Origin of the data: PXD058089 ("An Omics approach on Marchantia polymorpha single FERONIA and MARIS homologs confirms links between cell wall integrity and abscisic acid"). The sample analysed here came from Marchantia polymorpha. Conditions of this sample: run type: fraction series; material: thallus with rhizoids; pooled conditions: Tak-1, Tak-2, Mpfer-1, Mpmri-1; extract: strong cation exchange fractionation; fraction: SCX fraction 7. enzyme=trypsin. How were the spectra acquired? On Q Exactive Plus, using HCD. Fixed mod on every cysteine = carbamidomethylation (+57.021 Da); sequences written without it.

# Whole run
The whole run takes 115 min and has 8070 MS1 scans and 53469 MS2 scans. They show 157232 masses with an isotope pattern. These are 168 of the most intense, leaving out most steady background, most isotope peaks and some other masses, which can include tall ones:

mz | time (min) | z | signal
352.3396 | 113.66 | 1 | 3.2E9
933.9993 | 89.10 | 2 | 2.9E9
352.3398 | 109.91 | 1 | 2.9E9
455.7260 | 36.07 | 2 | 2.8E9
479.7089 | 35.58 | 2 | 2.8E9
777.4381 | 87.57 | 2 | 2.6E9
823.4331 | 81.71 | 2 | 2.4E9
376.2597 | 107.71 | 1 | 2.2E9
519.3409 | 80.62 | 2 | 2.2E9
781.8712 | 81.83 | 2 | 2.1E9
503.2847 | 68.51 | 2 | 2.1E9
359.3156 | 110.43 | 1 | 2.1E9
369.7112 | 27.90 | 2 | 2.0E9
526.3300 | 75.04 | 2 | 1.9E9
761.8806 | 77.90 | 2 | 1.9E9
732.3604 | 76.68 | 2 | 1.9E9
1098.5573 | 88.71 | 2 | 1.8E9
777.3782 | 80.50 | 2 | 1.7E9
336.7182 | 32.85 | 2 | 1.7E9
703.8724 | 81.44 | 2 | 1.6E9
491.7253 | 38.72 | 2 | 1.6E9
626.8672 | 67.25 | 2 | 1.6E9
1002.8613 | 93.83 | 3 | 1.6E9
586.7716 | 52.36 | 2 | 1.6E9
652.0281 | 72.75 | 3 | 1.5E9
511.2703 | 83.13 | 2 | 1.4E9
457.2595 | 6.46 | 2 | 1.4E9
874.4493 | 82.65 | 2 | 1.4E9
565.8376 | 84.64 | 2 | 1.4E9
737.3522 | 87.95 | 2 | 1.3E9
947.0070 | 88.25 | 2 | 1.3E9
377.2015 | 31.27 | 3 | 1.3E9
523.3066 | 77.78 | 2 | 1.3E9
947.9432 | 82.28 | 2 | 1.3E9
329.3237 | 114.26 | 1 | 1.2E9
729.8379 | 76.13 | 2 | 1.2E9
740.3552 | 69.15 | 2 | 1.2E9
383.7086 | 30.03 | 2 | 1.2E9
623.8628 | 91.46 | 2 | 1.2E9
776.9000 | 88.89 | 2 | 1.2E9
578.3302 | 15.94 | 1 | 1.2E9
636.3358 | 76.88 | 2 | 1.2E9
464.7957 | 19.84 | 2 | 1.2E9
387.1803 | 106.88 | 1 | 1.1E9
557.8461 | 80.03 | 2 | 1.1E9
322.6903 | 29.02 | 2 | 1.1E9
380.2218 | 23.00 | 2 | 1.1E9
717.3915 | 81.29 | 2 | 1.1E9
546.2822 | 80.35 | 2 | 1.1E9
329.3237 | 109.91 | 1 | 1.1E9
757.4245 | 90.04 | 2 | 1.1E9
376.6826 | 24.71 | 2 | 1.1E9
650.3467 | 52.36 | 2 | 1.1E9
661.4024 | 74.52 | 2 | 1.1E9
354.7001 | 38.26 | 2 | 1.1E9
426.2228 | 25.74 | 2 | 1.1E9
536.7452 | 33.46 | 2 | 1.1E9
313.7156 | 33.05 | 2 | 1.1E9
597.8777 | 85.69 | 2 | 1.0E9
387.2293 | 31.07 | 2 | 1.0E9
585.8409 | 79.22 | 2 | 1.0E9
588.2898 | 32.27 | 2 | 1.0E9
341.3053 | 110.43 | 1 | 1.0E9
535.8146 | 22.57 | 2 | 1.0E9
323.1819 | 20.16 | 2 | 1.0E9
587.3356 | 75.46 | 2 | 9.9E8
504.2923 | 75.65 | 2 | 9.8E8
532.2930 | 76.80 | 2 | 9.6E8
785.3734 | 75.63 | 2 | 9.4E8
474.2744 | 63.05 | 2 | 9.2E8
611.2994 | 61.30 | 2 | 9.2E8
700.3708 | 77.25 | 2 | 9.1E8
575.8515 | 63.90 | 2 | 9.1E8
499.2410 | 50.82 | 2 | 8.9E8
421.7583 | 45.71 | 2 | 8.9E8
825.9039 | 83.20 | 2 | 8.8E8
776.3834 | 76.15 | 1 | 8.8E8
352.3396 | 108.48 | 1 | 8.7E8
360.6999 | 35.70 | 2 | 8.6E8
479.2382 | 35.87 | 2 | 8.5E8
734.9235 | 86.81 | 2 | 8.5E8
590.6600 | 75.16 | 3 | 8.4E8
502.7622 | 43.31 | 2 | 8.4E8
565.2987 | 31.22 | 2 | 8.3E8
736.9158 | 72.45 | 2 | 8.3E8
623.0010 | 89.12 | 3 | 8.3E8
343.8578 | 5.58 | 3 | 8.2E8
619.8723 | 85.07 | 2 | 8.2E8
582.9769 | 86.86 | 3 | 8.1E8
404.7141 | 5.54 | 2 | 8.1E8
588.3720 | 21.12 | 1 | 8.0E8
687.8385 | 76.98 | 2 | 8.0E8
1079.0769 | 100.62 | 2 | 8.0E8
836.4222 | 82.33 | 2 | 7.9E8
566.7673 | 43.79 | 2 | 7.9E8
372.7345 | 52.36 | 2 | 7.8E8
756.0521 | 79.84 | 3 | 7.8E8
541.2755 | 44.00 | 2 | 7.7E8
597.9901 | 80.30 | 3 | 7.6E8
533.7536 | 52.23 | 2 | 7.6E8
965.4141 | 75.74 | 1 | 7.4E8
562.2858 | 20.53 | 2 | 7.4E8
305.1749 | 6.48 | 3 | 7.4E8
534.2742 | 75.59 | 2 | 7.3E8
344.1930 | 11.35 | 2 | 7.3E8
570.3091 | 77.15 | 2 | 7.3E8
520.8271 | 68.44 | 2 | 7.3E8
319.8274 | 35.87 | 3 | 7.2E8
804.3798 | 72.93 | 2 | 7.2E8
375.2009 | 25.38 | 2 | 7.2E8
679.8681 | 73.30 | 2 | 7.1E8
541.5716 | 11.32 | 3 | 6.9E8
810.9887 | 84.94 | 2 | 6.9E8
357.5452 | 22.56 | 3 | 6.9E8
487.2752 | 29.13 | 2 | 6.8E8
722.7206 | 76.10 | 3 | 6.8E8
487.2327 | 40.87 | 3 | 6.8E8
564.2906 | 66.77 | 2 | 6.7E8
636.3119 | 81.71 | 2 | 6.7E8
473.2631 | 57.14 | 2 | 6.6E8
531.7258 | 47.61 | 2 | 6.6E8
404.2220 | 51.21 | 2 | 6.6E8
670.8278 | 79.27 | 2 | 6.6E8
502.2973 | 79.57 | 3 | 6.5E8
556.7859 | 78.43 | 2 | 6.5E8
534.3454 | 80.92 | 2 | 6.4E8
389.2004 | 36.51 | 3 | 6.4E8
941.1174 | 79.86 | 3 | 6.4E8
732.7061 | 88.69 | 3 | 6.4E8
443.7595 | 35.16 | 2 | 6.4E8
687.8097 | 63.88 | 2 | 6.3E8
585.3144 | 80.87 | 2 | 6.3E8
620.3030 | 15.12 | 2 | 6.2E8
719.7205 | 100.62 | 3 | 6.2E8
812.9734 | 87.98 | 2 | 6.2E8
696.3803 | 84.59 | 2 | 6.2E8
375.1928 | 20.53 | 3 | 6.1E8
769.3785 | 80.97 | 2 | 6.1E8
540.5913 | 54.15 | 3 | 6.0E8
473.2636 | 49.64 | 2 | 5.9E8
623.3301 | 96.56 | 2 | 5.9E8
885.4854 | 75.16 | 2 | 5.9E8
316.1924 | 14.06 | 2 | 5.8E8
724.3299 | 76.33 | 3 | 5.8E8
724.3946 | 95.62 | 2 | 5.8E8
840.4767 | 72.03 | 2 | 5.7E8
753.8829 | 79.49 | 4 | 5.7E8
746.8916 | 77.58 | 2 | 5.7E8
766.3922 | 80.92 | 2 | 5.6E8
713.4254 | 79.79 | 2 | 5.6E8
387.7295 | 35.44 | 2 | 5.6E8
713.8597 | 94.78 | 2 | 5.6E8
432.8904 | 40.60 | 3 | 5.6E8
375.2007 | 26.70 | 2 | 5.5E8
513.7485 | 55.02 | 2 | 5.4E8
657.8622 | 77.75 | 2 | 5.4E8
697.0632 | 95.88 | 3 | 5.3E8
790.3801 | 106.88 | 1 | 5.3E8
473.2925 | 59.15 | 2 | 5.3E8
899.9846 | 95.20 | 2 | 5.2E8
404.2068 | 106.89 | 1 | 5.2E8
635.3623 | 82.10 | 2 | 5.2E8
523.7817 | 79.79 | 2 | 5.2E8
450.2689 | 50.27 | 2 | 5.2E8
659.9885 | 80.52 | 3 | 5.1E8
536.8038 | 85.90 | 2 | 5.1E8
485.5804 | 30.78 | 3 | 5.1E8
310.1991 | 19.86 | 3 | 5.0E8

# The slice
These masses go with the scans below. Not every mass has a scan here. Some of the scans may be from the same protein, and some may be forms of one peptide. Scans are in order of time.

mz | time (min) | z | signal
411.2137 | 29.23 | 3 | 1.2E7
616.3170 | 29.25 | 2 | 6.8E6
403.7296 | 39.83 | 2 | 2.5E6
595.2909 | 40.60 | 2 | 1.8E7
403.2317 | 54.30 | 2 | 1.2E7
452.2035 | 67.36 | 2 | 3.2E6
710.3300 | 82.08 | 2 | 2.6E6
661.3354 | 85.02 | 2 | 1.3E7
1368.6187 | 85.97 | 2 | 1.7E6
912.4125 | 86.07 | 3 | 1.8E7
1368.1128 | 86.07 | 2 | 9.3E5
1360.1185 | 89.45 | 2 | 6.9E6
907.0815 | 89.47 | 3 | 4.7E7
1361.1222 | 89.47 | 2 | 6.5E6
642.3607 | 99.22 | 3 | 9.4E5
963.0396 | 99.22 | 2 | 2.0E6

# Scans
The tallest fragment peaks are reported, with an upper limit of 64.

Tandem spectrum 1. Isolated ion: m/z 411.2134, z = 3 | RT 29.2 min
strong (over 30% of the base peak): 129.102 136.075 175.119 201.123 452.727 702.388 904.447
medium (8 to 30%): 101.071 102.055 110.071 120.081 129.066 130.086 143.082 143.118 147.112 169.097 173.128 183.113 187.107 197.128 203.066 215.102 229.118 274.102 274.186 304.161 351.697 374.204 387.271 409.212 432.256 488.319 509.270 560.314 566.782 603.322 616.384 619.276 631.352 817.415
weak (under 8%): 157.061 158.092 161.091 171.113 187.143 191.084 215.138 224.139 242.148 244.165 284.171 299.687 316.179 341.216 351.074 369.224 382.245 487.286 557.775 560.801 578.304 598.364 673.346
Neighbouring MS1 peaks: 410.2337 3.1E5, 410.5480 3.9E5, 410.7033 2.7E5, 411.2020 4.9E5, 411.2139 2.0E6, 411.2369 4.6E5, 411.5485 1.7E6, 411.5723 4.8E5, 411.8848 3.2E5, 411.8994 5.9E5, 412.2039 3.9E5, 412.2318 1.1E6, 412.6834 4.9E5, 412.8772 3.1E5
Peak identities: 175.119 is y1 +R, 304.161 is y2 +E, 432.256 is y3 +K, 560.314 is y4 +Q, 631.352 is y5 +A, 316.179 is y5++, 702.388 is y6 +A, 351.697 is y6++, 817.415 is y7 +D, 409.212 is y7++, 904.447 is y8 +S, 452.727 is y8++, 509.270 is y9++ +I, 566.782 is y10++ +D, 215.102 is b2 +VD, 158.092 is y1-NH3, 557.775 is y10-H2O++, 187.107 is a2, 143.082 is int(AA), 173.128 is int(IS-CO), 183.113 is int(IS-H2O), 201.123 is int(IS), 203.066 is int(SD), 229.118 is int(DI), 274.102 is int(SDA), 101.071 is imm Q, 102.055 is imm E
Assignment: VDISDAAQKER
ID confidence: secure
Source protein: Uncharacterized protein (Mp_7g04100, A0AAF6BVZ3)

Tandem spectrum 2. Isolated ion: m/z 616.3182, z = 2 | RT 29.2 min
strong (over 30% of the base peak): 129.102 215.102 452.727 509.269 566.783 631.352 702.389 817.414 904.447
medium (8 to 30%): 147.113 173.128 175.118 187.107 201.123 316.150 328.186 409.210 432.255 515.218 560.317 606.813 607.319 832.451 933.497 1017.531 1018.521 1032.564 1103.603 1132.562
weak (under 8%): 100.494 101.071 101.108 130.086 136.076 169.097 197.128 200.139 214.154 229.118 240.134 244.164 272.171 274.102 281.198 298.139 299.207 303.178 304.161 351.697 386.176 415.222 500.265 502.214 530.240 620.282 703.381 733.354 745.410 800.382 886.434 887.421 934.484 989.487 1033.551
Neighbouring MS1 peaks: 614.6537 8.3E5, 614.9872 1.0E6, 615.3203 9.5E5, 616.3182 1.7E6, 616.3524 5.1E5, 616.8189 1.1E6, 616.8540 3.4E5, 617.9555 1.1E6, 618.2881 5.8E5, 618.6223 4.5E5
Same neutral mass as scan 1, at another charge and at about the same time. The peaks in common include that scan's y6, y6++, y7, y7++, y8, y8++, y9++ and y10++.
Peak identities: 175.118 is y1 +R, 304.161 is y2 +E, 432.255 is y3 +K, 560.317 is y4 +Q, 631.352 is y5 +A, 702.389 is y6 +A, 351.697 is y6++, 817.414 is y7 +D, 409.210 is y7++, 904.447 is y8 +S, 452.727 is y8++, 1017.531 is y9 +I, 509.269 is y9++, 1132.562 is y10 +D, 566.783 is y10++, 215.102 is b2 +VD, 328.186 is b3 +I, 415.222 is b4 +S, 530.240 is b5 +D, 800.382 is b8 +AAQ, 886.434 is y8-H2O, 887.421 is y8-NH3, 500.265 is y9-H2O++, 187.107 is a2, 173.128 is int(IS-CO), 201.123 is int(IS), 229.118 is int(DI), 274.102 is int(SDA), 298.139 is int(DIS-H2O), 316.150 is int(DIS), 101.071 is imm Q, 101.108 is imm K
Assignment: VDISDAAQKER
ID confidence: secure
Source protein: Uncharacterized protein (Mp_7g04100, A0AAF6BVZ3)

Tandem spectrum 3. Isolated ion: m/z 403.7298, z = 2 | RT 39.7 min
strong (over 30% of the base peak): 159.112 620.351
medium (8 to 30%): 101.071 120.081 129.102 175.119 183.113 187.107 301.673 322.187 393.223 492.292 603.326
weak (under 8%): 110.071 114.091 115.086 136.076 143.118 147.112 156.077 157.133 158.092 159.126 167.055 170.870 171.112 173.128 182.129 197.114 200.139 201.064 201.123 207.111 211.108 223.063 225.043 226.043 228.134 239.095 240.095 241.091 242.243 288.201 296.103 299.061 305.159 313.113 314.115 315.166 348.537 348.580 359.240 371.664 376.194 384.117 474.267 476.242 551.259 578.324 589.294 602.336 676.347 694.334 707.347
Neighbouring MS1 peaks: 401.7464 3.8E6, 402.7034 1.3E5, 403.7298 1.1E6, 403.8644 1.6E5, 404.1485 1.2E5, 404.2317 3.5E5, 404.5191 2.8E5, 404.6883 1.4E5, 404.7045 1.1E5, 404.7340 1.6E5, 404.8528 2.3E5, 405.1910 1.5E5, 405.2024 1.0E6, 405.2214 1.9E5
Peak identities: 175.119 is y1 +R, 322.187 is y2 +F, 393.223 is y3 +A, 492.292 is y4 +V, 620.351 is y5 +Q, 187.107 is b2 +SV, 315.166 is b3 +Q, 158.092 is y1-NH3, 305.159 is y2-NH3, 376.194 is y3-NH3, 603.326 is y5-NH3, 159.112 is a2, 143.118 is int(VA-CO), 171.112 is int(VA), 200.139 is int(VQ-CO), 228.134 is int(VQ), 101.071 is imm Q, 120.081 is imm F
Assignment: SVQVAFR
ID confidence: secure
Source protein: AB hydrolase-1 domain-containing protein (AXG93_3309s1140, A0A176W4F1)

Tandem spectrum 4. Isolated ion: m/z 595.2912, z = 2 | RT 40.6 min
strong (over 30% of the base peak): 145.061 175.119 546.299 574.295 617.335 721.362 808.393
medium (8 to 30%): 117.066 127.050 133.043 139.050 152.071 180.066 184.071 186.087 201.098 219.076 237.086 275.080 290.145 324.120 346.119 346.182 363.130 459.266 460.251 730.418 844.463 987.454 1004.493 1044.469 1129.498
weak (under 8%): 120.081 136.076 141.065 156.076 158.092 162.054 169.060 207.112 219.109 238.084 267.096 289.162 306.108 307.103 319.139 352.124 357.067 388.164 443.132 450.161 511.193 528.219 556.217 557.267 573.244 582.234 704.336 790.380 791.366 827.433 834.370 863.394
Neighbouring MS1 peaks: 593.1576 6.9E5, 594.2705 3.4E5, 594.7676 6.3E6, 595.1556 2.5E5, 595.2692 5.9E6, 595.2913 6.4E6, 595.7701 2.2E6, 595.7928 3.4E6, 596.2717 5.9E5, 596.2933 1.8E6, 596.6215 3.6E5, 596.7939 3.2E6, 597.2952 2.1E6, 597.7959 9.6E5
Peak identities: 175.119 is y1 +R, 289.162 is y2 +N, 346.182 is y3 +G, 459.266 is y4 +L, 546.299 is y5 +S, 617.335 is y6 +A, 730.418 is y7 +L, 844.463 is y8 +N, 1004.493 is y9 +C, 186.087 is b2 +AN, 346.119 is b3 +C, 573.244 is b5 +NL, 827.433 is y8-NH3, 169.060 is b2-NH3, 443.132 is b4-NH3, 556.217 is b5-NH3, 158.092 is a2, 388.164 is int(CNL), 133.043 is imm C(cam)
Assignment: ANCNLASLGNR
ID confidence: secure
Source protein: RRM domain-containing protein (MARPO_0216s0007, A0A2R6VZZ0)

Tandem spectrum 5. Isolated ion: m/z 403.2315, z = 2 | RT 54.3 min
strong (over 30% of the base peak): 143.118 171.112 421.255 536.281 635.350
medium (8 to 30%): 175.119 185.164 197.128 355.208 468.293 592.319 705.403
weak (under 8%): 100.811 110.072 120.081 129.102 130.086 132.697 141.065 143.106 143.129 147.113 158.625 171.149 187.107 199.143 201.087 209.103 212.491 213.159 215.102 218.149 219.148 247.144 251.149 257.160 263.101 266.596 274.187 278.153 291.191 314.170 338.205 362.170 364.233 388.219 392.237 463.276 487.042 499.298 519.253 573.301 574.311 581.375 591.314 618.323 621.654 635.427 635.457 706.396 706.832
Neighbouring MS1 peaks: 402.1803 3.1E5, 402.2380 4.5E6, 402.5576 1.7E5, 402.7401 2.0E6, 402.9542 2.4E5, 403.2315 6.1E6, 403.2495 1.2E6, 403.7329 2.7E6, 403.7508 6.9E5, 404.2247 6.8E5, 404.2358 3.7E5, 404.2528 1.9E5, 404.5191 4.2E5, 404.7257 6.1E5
Peak identities: 175.119 is y1 +R, 274.187 is y2 +V, 421.255 is y3 +F, 536.281 is y4 +D, 635.350 is y5 +V, 171.112 is b2 +AV, 257.160 is y2-NH3, 519.253 is y4-NH3, 618.323 is y5-NH3, 143.118 is a2, 171.149 is int(VV-CO), 187.107 is int(VD-CO), 199.143 is int(VV), 215.102 is int(VD), 219.148 is int(FV-CO), 247.144 is int(FV), 263.101 is int(DF), 314.170 is int(VVD), 362.170 is int(VDF), 120.081 is imm F
Assignment: AVVDFVR
ID confidence: secure
Source protein: AB hydrolase-1 domain-containing protein (AXG93_3309s1140, A0A176W4F1)

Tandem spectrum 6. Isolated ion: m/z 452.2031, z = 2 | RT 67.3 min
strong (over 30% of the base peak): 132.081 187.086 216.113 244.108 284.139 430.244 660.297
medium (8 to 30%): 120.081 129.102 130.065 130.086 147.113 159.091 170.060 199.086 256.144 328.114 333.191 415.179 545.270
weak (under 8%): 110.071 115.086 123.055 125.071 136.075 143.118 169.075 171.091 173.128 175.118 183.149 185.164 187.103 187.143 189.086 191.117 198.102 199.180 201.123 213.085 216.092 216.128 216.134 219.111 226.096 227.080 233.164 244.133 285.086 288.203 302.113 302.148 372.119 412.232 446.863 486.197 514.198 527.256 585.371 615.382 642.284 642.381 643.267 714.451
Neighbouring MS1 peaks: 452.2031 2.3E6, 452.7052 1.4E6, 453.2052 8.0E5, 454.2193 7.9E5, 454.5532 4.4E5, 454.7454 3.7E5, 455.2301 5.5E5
Peak identities: 147.113 is y1 +K, 333.191 is y2 +W, 430.244 is y3 +P, 545.270 is y4 +D, 660.297 is y5 +D, 244.108 is b2 +GW, 129.102 is y1-H2O, 130.086 is y1-NH3, 412.232 is y3-H2O, 527.256 is y4-H2O, 642.284 is y5-H2O, 643.267 is y5-NH3, 415.179 is y6-NH3++, 226.096 is b2-H2O, 216.113 is a2, 213.085 is int(DP), 256.144 is int(PW-CO), 284.139 is int(PW), 302.113 is int(WD), 328.114 is int(DDP), 159.091 is imm W
Assignment: GWDDPWK
ID confidence: secure
Source protein: AB hydrolase-1 domain-containing protein (AXG93_3309s1140, A0A176W4F1)

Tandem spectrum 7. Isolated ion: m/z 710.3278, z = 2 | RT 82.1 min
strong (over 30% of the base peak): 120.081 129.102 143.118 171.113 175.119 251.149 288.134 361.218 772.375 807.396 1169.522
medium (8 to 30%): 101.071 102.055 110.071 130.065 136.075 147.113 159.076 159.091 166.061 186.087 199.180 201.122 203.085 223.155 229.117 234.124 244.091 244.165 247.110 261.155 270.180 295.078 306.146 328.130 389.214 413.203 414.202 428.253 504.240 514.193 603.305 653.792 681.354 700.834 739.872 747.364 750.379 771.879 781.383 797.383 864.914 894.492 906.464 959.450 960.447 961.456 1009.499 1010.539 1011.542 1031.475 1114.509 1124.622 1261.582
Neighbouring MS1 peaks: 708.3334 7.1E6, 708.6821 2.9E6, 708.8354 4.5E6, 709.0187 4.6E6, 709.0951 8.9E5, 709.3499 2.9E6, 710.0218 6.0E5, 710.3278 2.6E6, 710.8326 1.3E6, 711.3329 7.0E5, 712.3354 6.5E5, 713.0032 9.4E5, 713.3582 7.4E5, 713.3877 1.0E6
Peak identities: nothing assigned
Assignment: none found

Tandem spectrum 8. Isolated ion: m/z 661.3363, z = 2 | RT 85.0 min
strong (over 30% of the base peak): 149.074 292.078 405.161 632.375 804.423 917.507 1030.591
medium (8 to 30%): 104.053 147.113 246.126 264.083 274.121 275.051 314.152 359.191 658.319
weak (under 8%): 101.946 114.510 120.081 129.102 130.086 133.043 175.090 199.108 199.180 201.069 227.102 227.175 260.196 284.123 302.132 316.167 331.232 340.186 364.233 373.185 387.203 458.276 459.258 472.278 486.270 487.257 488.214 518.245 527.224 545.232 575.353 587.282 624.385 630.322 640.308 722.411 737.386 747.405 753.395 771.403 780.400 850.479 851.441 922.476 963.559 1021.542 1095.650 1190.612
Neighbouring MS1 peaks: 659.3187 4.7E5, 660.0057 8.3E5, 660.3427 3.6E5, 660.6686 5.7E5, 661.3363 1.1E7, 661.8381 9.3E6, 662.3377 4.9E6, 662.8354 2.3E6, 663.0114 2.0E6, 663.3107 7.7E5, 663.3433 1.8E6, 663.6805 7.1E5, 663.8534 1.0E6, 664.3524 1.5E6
Peak identities: 147.113 is y1 +K, 260.196 is y2 +I, 331.232 is y3 +A, 575.353 is y5 +PF, 632.375 is y6 +G, 747.405 is y7 +D, 804.423 is y8 +G, 917.507 is y9 +L, 459.258 is y9++, 1030.591 is y10 +I, 1190.612 is y11 +C, 292.078 is b2 +MC, 405.161 is b3 +I, 518.245 is b4 +L, 129.102 is y1-H2O, 130.086 is y1-NH3, 264.083 is a2, 199.180 is int(IL-CO), 227.175 is int(IL), 246.126 is int(CI-CO), 274.121 is int(CI), 316.167 is int(PFA), 373.185 is int(GPFA), 387.203 is int(CIL), 104.053 is imm M, 120.081 is imm F, 133.043 is imm C(cam)
Assignment: MCILGDGPFAIK
ID confidence: secure
Source protein: Uncharacterized protein (Mp_7g04100, A0AAF6BVZ3)

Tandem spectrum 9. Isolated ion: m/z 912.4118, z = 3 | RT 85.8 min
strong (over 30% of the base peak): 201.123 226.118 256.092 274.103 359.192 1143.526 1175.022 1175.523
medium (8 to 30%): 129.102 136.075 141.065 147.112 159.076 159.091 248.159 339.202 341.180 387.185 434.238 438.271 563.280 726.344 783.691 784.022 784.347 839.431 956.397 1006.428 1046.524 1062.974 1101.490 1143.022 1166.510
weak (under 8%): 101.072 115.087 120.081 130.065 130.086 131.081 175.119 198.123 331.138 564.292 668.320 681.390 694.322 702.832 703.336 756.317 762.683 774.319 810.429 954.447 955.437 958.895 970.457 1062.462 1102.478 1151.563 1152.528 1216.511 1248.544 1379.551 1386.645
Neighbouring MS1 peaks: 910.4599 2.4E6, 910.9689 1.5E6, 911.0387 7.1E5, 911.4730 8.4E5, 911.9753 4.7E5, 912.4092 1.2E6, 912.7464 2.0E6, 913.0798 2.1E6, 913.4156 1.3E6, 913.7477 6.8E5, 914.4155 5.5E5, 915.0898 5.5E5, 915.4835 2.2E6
Peak identities: 147.112 is y1 +K, 248.159 is y2 +T, 434.238 is y3 +W, 563.280 is y4 +E, 726.344 is y5 +Y, 839.431 is y6 +L, 954.447 is y7 +D, 1101.490 is y8 +M(ox), 1216.511 is y9 +D, 956.397 is y14++, 1062.462 is y16++ +LV, 1175.022 is y18++ +PQ, 159.076 is b2 +GT, 274.103 is b3 +D, 387.185 is b4 +I, 129.102 is y1-H2O, 130.086 is y1-NH3, 1143.022 is y18-CH4SO++, 1166.510 is y18-NH3++, 141.065 is b2-H2O, 256.092 is b3-H2O, 131.081 is a2, 359.192 is a4, 198.123 is int(PQ-CO), 226.118 is int(PQ), 339.202 is int(IPQ), 438.271 is int(PQLV), 681.390 is int(PQLVKD), 101.072 is imm Q, 136.075 is imm Y, 159.091 is imm W, 1143.526 is y18-CH4SO++ iso1, 1175.523 is y18++ iso1
Assignment: GTDIPQLVKDECYDM(ox)DLYEWTK
ID confidence: secure
Source protein: Uncharacterized protein (Mp_7g04100, A0AAF6BVZ3)

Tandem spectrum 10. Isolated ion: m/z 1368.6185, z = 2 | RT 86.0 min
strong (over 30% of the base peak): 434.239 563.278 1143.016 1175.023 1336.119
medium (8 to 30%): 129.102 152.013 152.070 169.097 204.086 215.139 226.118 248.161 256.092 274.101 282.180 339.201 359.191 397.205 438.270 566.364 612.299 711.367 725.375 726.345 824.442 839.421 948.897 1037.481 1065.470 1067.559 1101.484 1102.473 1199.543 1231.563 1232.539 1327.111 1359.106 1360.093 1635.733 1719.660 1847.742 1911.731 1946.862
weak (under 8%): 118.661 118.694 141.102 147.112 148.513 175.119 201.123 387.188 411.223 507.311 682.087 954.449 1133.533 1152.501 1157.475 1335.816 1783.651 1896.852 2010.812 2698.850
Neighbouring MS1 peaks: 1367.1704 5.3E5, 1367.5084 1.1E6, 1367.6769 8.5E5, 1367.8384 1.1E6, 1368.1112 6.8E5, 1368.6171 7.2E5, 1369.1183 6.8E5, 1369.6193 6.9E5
Peak identities: 147.112 is y1 +K, 248.161 is y2 +T, 434.239 is y3 +W, 563.278 is y4 +E, 726.345 is y5 +Y, 839.421 is y6 +L, 954.449 is y7 +D, 1101.484 is y8 +M(ox), 1783.651 is y13, 1911.731 is y14 +K, 2010.812 is y15 +V, 1175.023 is y18++ +PQL, 1231.563 is y19++ +I, 274.101 is b3 +GTD, 387.188 is b4 +I, 612.299 is b6 +PQ, 725.375 is b7 +L, 824.442 is b8 +V, 1067.559 is b10 +KD, 948.897 is b16++, 129.102 is y1-H2O, 1037.481 is y8-CH4SO, 1719.660 is y13-CH4SO, 1143.016 is y18-CH4SO++, 256.092 is b3-H2O, 359.191 is a4, 1359.106 is p-H2O++, 226.118 is int(PQ), 339.201 is int(IPQ), 438.270 is int(PQLV), 566.364 is int(PQLVK)
Assignment: GTDIPQLVKDECYDM(ox)DLYEWTK at M+1
ID confidence: secure
Source protein: Uncharacterized protein (Mp_7g04100, A0AAF6BVZ3)

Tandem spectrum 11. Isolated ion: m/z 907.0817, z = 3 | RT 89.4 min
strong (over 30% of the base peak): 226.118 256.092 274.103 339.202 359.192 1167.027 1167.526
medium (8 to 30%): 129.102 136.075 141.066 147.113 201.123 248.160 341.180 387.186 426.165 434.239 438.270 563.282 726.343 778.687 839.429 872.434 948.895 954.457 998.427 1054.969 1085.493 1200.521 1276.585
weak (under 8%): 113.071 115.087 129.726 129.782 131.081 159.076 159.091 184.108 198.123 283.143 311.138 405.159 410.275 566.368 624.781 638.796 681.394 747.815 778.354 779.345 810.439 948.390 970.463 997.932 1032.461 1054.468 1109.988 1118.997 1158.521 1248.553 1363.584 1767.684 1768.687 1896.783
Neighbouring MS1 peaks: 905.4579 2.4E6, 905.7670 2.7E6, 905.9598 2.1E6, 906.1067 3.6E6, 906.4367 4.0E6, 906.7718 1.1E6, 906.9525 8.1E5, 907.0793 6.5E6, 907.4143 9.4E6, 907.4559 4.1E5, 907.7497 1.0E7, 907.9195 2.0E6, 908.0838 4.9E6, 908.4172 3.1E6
Relative to scan 9, the neutral mass is about 15.99 Da lighter. Shared peaks include that scan's b4, y1, y2, y3, y4, y5, y6 and y7. Shifted by that mass, divided by the ion's charge: that scan's y8 to 1085.493, y9 to 1200.521, y14++ to 948.390, y16++ to 1054.468, y18++ to 1167.027.
Peak identities: 147.113 is y1 +K, 248.160 is y2 +T, 434.239 is y3 +W, 563.282 is y4 +E, 726.343 is y5 +Y, 839.429 is y6 +L, 954.457 is y7 +D, 1085.493 is y8 +M, 1200.521 is y9 +D, 1363.584 is y10 +Y, 1767.684 is y13 +DEC, 948.390 is y14++ +K, 997.932 is y15++ +V, 1054.468 is y16++ +L, 1167.027 is y18++ +PQ, 159.076 is b2 +GT, 274.103 is b3 +D, 387.186 is b4 +I, 129.102 is y1-H2O, 1109.988 is y17-NH3++, 1158.521 is y18-NH3++, 141.066 is b2-H2O, 256.092 is b3-H2O, 131.081 is a2, 359.192 is a4, 198.123 is int(PQ-CO), 226.118 is int(PQ), 339.202 is int(IPQ), 438.270 is int(PQLV), 566.368 is int(PQLVK), 681.394 is int(PQLVKD), 136.075 is imm Y, 159.091 is imm W, 948.895 is y14++ iso1, 998.427 is y15++ iso1, 1054.969 is y16++ iso1, 1167.526 is y18++ iso1, 1768.687 is y13 iso1
Assignment: GTDIPQLVKDECYDMDLYEWTK
ID confidence: secure
Source protein: Uncharacterized protein (Mp_7g04100, A0AAF6BVZ3)

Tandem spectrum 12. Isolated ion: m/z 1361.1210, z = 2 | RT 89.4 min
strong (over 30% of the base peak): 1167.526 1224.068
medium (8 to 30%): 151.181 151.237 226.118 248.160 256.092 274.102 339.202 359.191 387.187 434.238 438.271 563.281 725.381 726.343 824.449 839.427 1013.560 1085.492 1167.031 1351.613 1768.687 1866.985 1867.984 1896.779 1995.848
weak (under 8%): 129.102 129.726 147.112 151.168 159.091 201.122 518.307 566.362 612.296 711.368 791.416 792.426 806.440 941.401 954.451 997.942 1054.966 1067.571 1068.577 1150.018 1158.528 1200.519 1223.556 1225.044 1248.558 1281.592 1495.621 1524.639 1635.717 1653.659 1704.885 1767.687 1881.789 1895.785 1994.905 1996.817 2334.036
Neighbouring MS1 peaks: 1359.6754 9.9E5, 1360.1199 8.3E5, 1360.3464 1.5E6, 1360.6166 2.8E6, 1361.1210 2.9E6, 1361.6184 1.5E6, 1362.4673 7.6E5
Peak identities: 147.112 is y1 +K, 248.160 is y2 +T, 434.238 is y3 +W, 563.281 is y4 +E, 726.343 is y5 +Y, 839.427 is y6 +L, 954.451 is y7 +D, 1085.492 is y8 +M, 1200.519 is y9 +D, 1767.687 is y13, 1895.785 is y14 +K, 1167.031 is y18++, 1223.556 is y19++ +I, 274.102 is b3 +GTD, 387.187 is b4 +I, 612.296 is b6 +PQ, 725.381 is b7 +L, 824.449 is b8 +V, 1067.571 is b10 +KD, 129.102 is y1-H2O, 256.092 is b3-H2O, 806.440 is b8-H2O, 359.191 is a4, 339.202 is int(IPQ), 438.271 is int(PQLV), 566.362 is int(PQLVK), 159.091 is imm W, 1068.577 is b10 iso1, 1167.526 is y18++ iso1, 1224.068 is y19++ iso1, 1768.687 is y13 iso1, 1896.779 is y14 iso1
Assignment: GTDIPQLVKDECYDMDLYEWTK at M+2
ID confidence: secure
Source protein: Uncharacterized protein (Mp_7g04100, A0AAF6BVZ3)

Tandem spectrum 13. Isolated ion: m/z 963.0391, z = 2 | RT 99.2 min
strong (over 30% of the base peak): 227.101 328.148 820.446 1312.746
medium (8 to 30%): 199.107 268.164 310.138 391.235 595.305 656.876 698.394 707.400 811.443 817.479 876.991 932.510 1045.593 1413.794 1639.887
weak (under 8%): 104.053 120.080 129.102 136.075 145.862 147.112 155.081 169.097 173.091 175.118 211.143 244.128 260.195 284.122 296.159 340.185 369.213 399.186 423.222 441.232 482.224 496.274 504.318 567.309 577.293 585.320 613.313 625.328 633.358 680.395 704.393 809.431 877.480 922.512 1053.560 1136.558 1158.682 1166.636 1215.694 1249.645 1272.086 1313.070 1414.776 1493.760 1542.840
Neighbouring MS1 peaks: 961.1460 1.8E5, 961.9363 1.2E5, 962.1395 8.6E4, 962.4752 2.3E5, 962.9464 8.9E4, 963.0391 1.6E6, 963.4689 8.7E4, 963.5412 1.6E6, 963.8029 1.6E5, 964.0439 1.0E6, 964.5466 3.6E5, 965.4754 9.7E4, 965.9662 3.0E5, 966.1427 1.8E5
Peak identities: 147.112 is y1 +K, 260.195 is y2 +I, 391.235 is y3 +M, 504.318 is y4 +I, 633.358 is y5 +E, 704.393 is y6 +A, 817.479 is y7 +L, 932.510 is y8 +D, 1045.593 is y9 +L, 1158.682 is y10 +L, 1215.694 is y11 +G, 1312.746 is y12 +P, 656.876 is y12++, 1413.794 is y13 +T, 707.400 is y13++, 1542.840 is y14 +E, 1639.887 is y15 +P, 820.446 is y15++, 876.991 is y16++ +L, 173.091 is b2 +AT, 613.313 is b6, 129.102 is y1-H2O, 698.394 is y13-H2O++, 811.443 is y15-H2O++, 155.081 is b2-H2O, 268.164 is b3-H2O, 595.305 is b6-H2O, 585.320 is a6, 199.107 is int(TP), 211.143 is int(LP), 227.101 is int(PE), 310.138 is int(PET-H2O), 328.148 is int(PET), 340.185 is int(LPE), 369.213 is int(TPGL), 441.232 is int(TLPE), 482.224 is int(PETPG), 496.274 is int(PGLLD), 104.053 is imm M
Assignment: ATLPETPGLLDLAEIMIK
ID confidence: secure
Source protein: AB hydrolase-1 domain-containing protein (AXG93_3309s1140, A0A176W4F1)

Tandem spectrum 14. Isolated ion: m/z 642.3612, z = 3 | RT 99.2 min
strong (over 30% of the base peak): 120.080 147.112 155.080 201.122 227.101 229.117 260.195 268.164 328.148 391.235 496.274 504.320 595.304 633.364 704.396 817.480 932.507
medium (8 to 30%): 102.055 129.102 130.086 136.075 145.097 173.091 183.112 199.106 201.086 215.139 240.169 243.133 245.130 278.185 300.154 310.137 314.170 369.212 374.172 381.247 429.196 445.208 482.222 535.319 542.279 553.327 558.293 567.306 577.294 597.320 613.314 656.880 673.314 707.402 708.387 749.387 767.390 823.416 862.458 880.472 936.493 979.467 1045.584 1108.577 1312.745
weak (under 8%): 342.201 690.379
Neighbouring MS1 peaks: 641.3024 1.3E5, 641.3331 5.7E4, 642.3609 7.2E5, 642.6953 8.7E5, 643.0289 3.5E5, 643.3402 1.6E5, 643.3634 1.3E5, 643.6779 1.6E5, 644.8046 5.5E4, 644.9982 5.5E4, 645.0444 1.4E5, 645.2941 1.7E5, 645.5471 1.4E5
The same neutral mass as scan 13, in a different charge state and at about the same time. Recurring here: scan 13's y5, y6, y7, y8, y9, y12, y12++ and y13++.
Peak identities: 147.112 is y1 +K, 260.195 is y2 +I, 391.235 is y3 +M, 504.320 is y4 +I, 633.364 is y5 +E, 704.396 is y6 +A, 817.480 is y7 +L, 932.507 is y8 +D, 1045.584 is y9 +L, 1312.745 is y12 +PGL, 656.880 is y12++, 707.402 is y13++ +T, 173.091 is b2 +AT, 613.314 is b6, 767.390 is b8 +PG, 880.472 is b9 +L, 1108.577 is b11 +LD, 129.102 is y1-H2O, 130.086 is y1-NH3, 155.080 is b2-H2O, 268.164 is b3-H2O, 595.304 is b6-H2O, 862.458 is b9-H2O, 145.097 is a2, 199.106 is int(TP), 201.086 is int(AE), 201.122 is int(LD-CO), 215.139 is int(TL), 227.101 is int(PE), 229.117 is int(LD), 243.133 is int(EI), 245.130 is int(IM), 300.154 is int(DLA), 310.137 is int(PET-H2O), 314.170 is int(LAE), 328.148 is int(PET), 342.201 is int(LLD), 369.212 is int(TPGL), 374.172 is int(EIM), 381.247 is int(PGLL), 429.196 is int(DLAE), 445.208 is int(AEIM), 482.222 is int(PETPG), 496.274 is int(PGLLD), 102.055 is imm E
Assignment: ATLPETPGLLDLAEIMIK
ID confidence: secure
Source protein: AB hydrolase-1 domain-containing protein (AXG93_3309s1140, A0A176W4F1)

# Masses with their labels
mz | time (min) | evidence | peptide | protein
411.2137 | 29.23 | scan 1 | VDISDAAQKER | Uncharacterized protein (A0AAF6BVZ3)
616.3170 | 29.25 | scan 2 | VDISDAAQKER | Uncharacterized protein (A0AAF6BVZ3)
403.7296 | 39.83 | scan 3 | SVQVAFR | AB hydrolase-1 domain-containing protein (A0A176W4F1)
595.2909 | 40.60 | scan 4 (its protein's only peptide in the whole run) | ANCNLASLGNR | RRM domain-containing protein (A0A2R6VZZ0) (rests on one peptide)
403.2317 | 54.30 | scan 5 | AVVDFVR | AB hydrolase-1 domain-containing protein (A0A176W4F1)
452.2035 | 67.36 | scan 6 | GWDDPWK | AB hydrolase-1 domain-containing protein (A0A176W4F1)
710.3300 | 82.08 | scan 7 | unlabelled | -
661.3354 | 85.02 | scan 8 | MCILGDGPFAIK | Uncharacterized protein (A0AAF6BVZ3)
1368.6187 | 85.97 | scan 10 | GTDIPQLVKDECYDM(ox)DLYEWTK at M+1 | Uncharacterized protein (A0AAF6BVZ3)
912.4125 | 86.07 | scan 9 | GTDIPQLVKDECYDM(ox)DLYEWTK | Uncharacterized protein (A0AAF6BVZ3)
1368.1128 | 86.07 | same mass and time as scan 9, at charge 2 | GTDIPQLVKDECYDM(ox)DLYEWTK | Uncharacterized protein (A0AAF6BVZ3)
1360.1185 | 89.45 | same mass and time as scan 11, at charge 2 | GTDIPQLVKDECYDMDLYEWTK | Uncharacterized protein (A0AAF6BVZ3)
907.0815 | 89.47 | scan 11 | GTDIPQLVKDECYDMDLYEWTK | Uncharacterized protein (A0AAF6BVZ3)
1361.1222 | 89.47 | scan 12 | GTDIPQLVKDECYDMDLYEWTK at M+2 | Uncharacterized protein (A0AAF6BVZ3)
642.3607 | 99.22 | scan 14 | ATLPETPGLLDLAEIMIK | AB hydrolase-1 domain-containing protein (A0A176W4F1)
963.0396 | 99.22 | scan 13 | ATLPETPGLLDLAEIMIK | AB hydrolase-1 domain-containing protein (A0A176W4F1)

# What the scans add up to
- Scans 1, 2, 8, 9, 10, 11 and 12: 3 peptides of Uncharacterized protein (Mp_7g04100, A0AAF6BVZ3). These scans cover residues 350-361 and 368-400 of its 423 residues.
- Scans 3, 5, 6, 13 and 14: 4 peptides of AB hydrolase-1 domain-containing protein (AXG93_3309s1140, A0A176W4F1). These scans cover residues 118-124, 244-261, 371-377 and 383-389 of its 389 residues.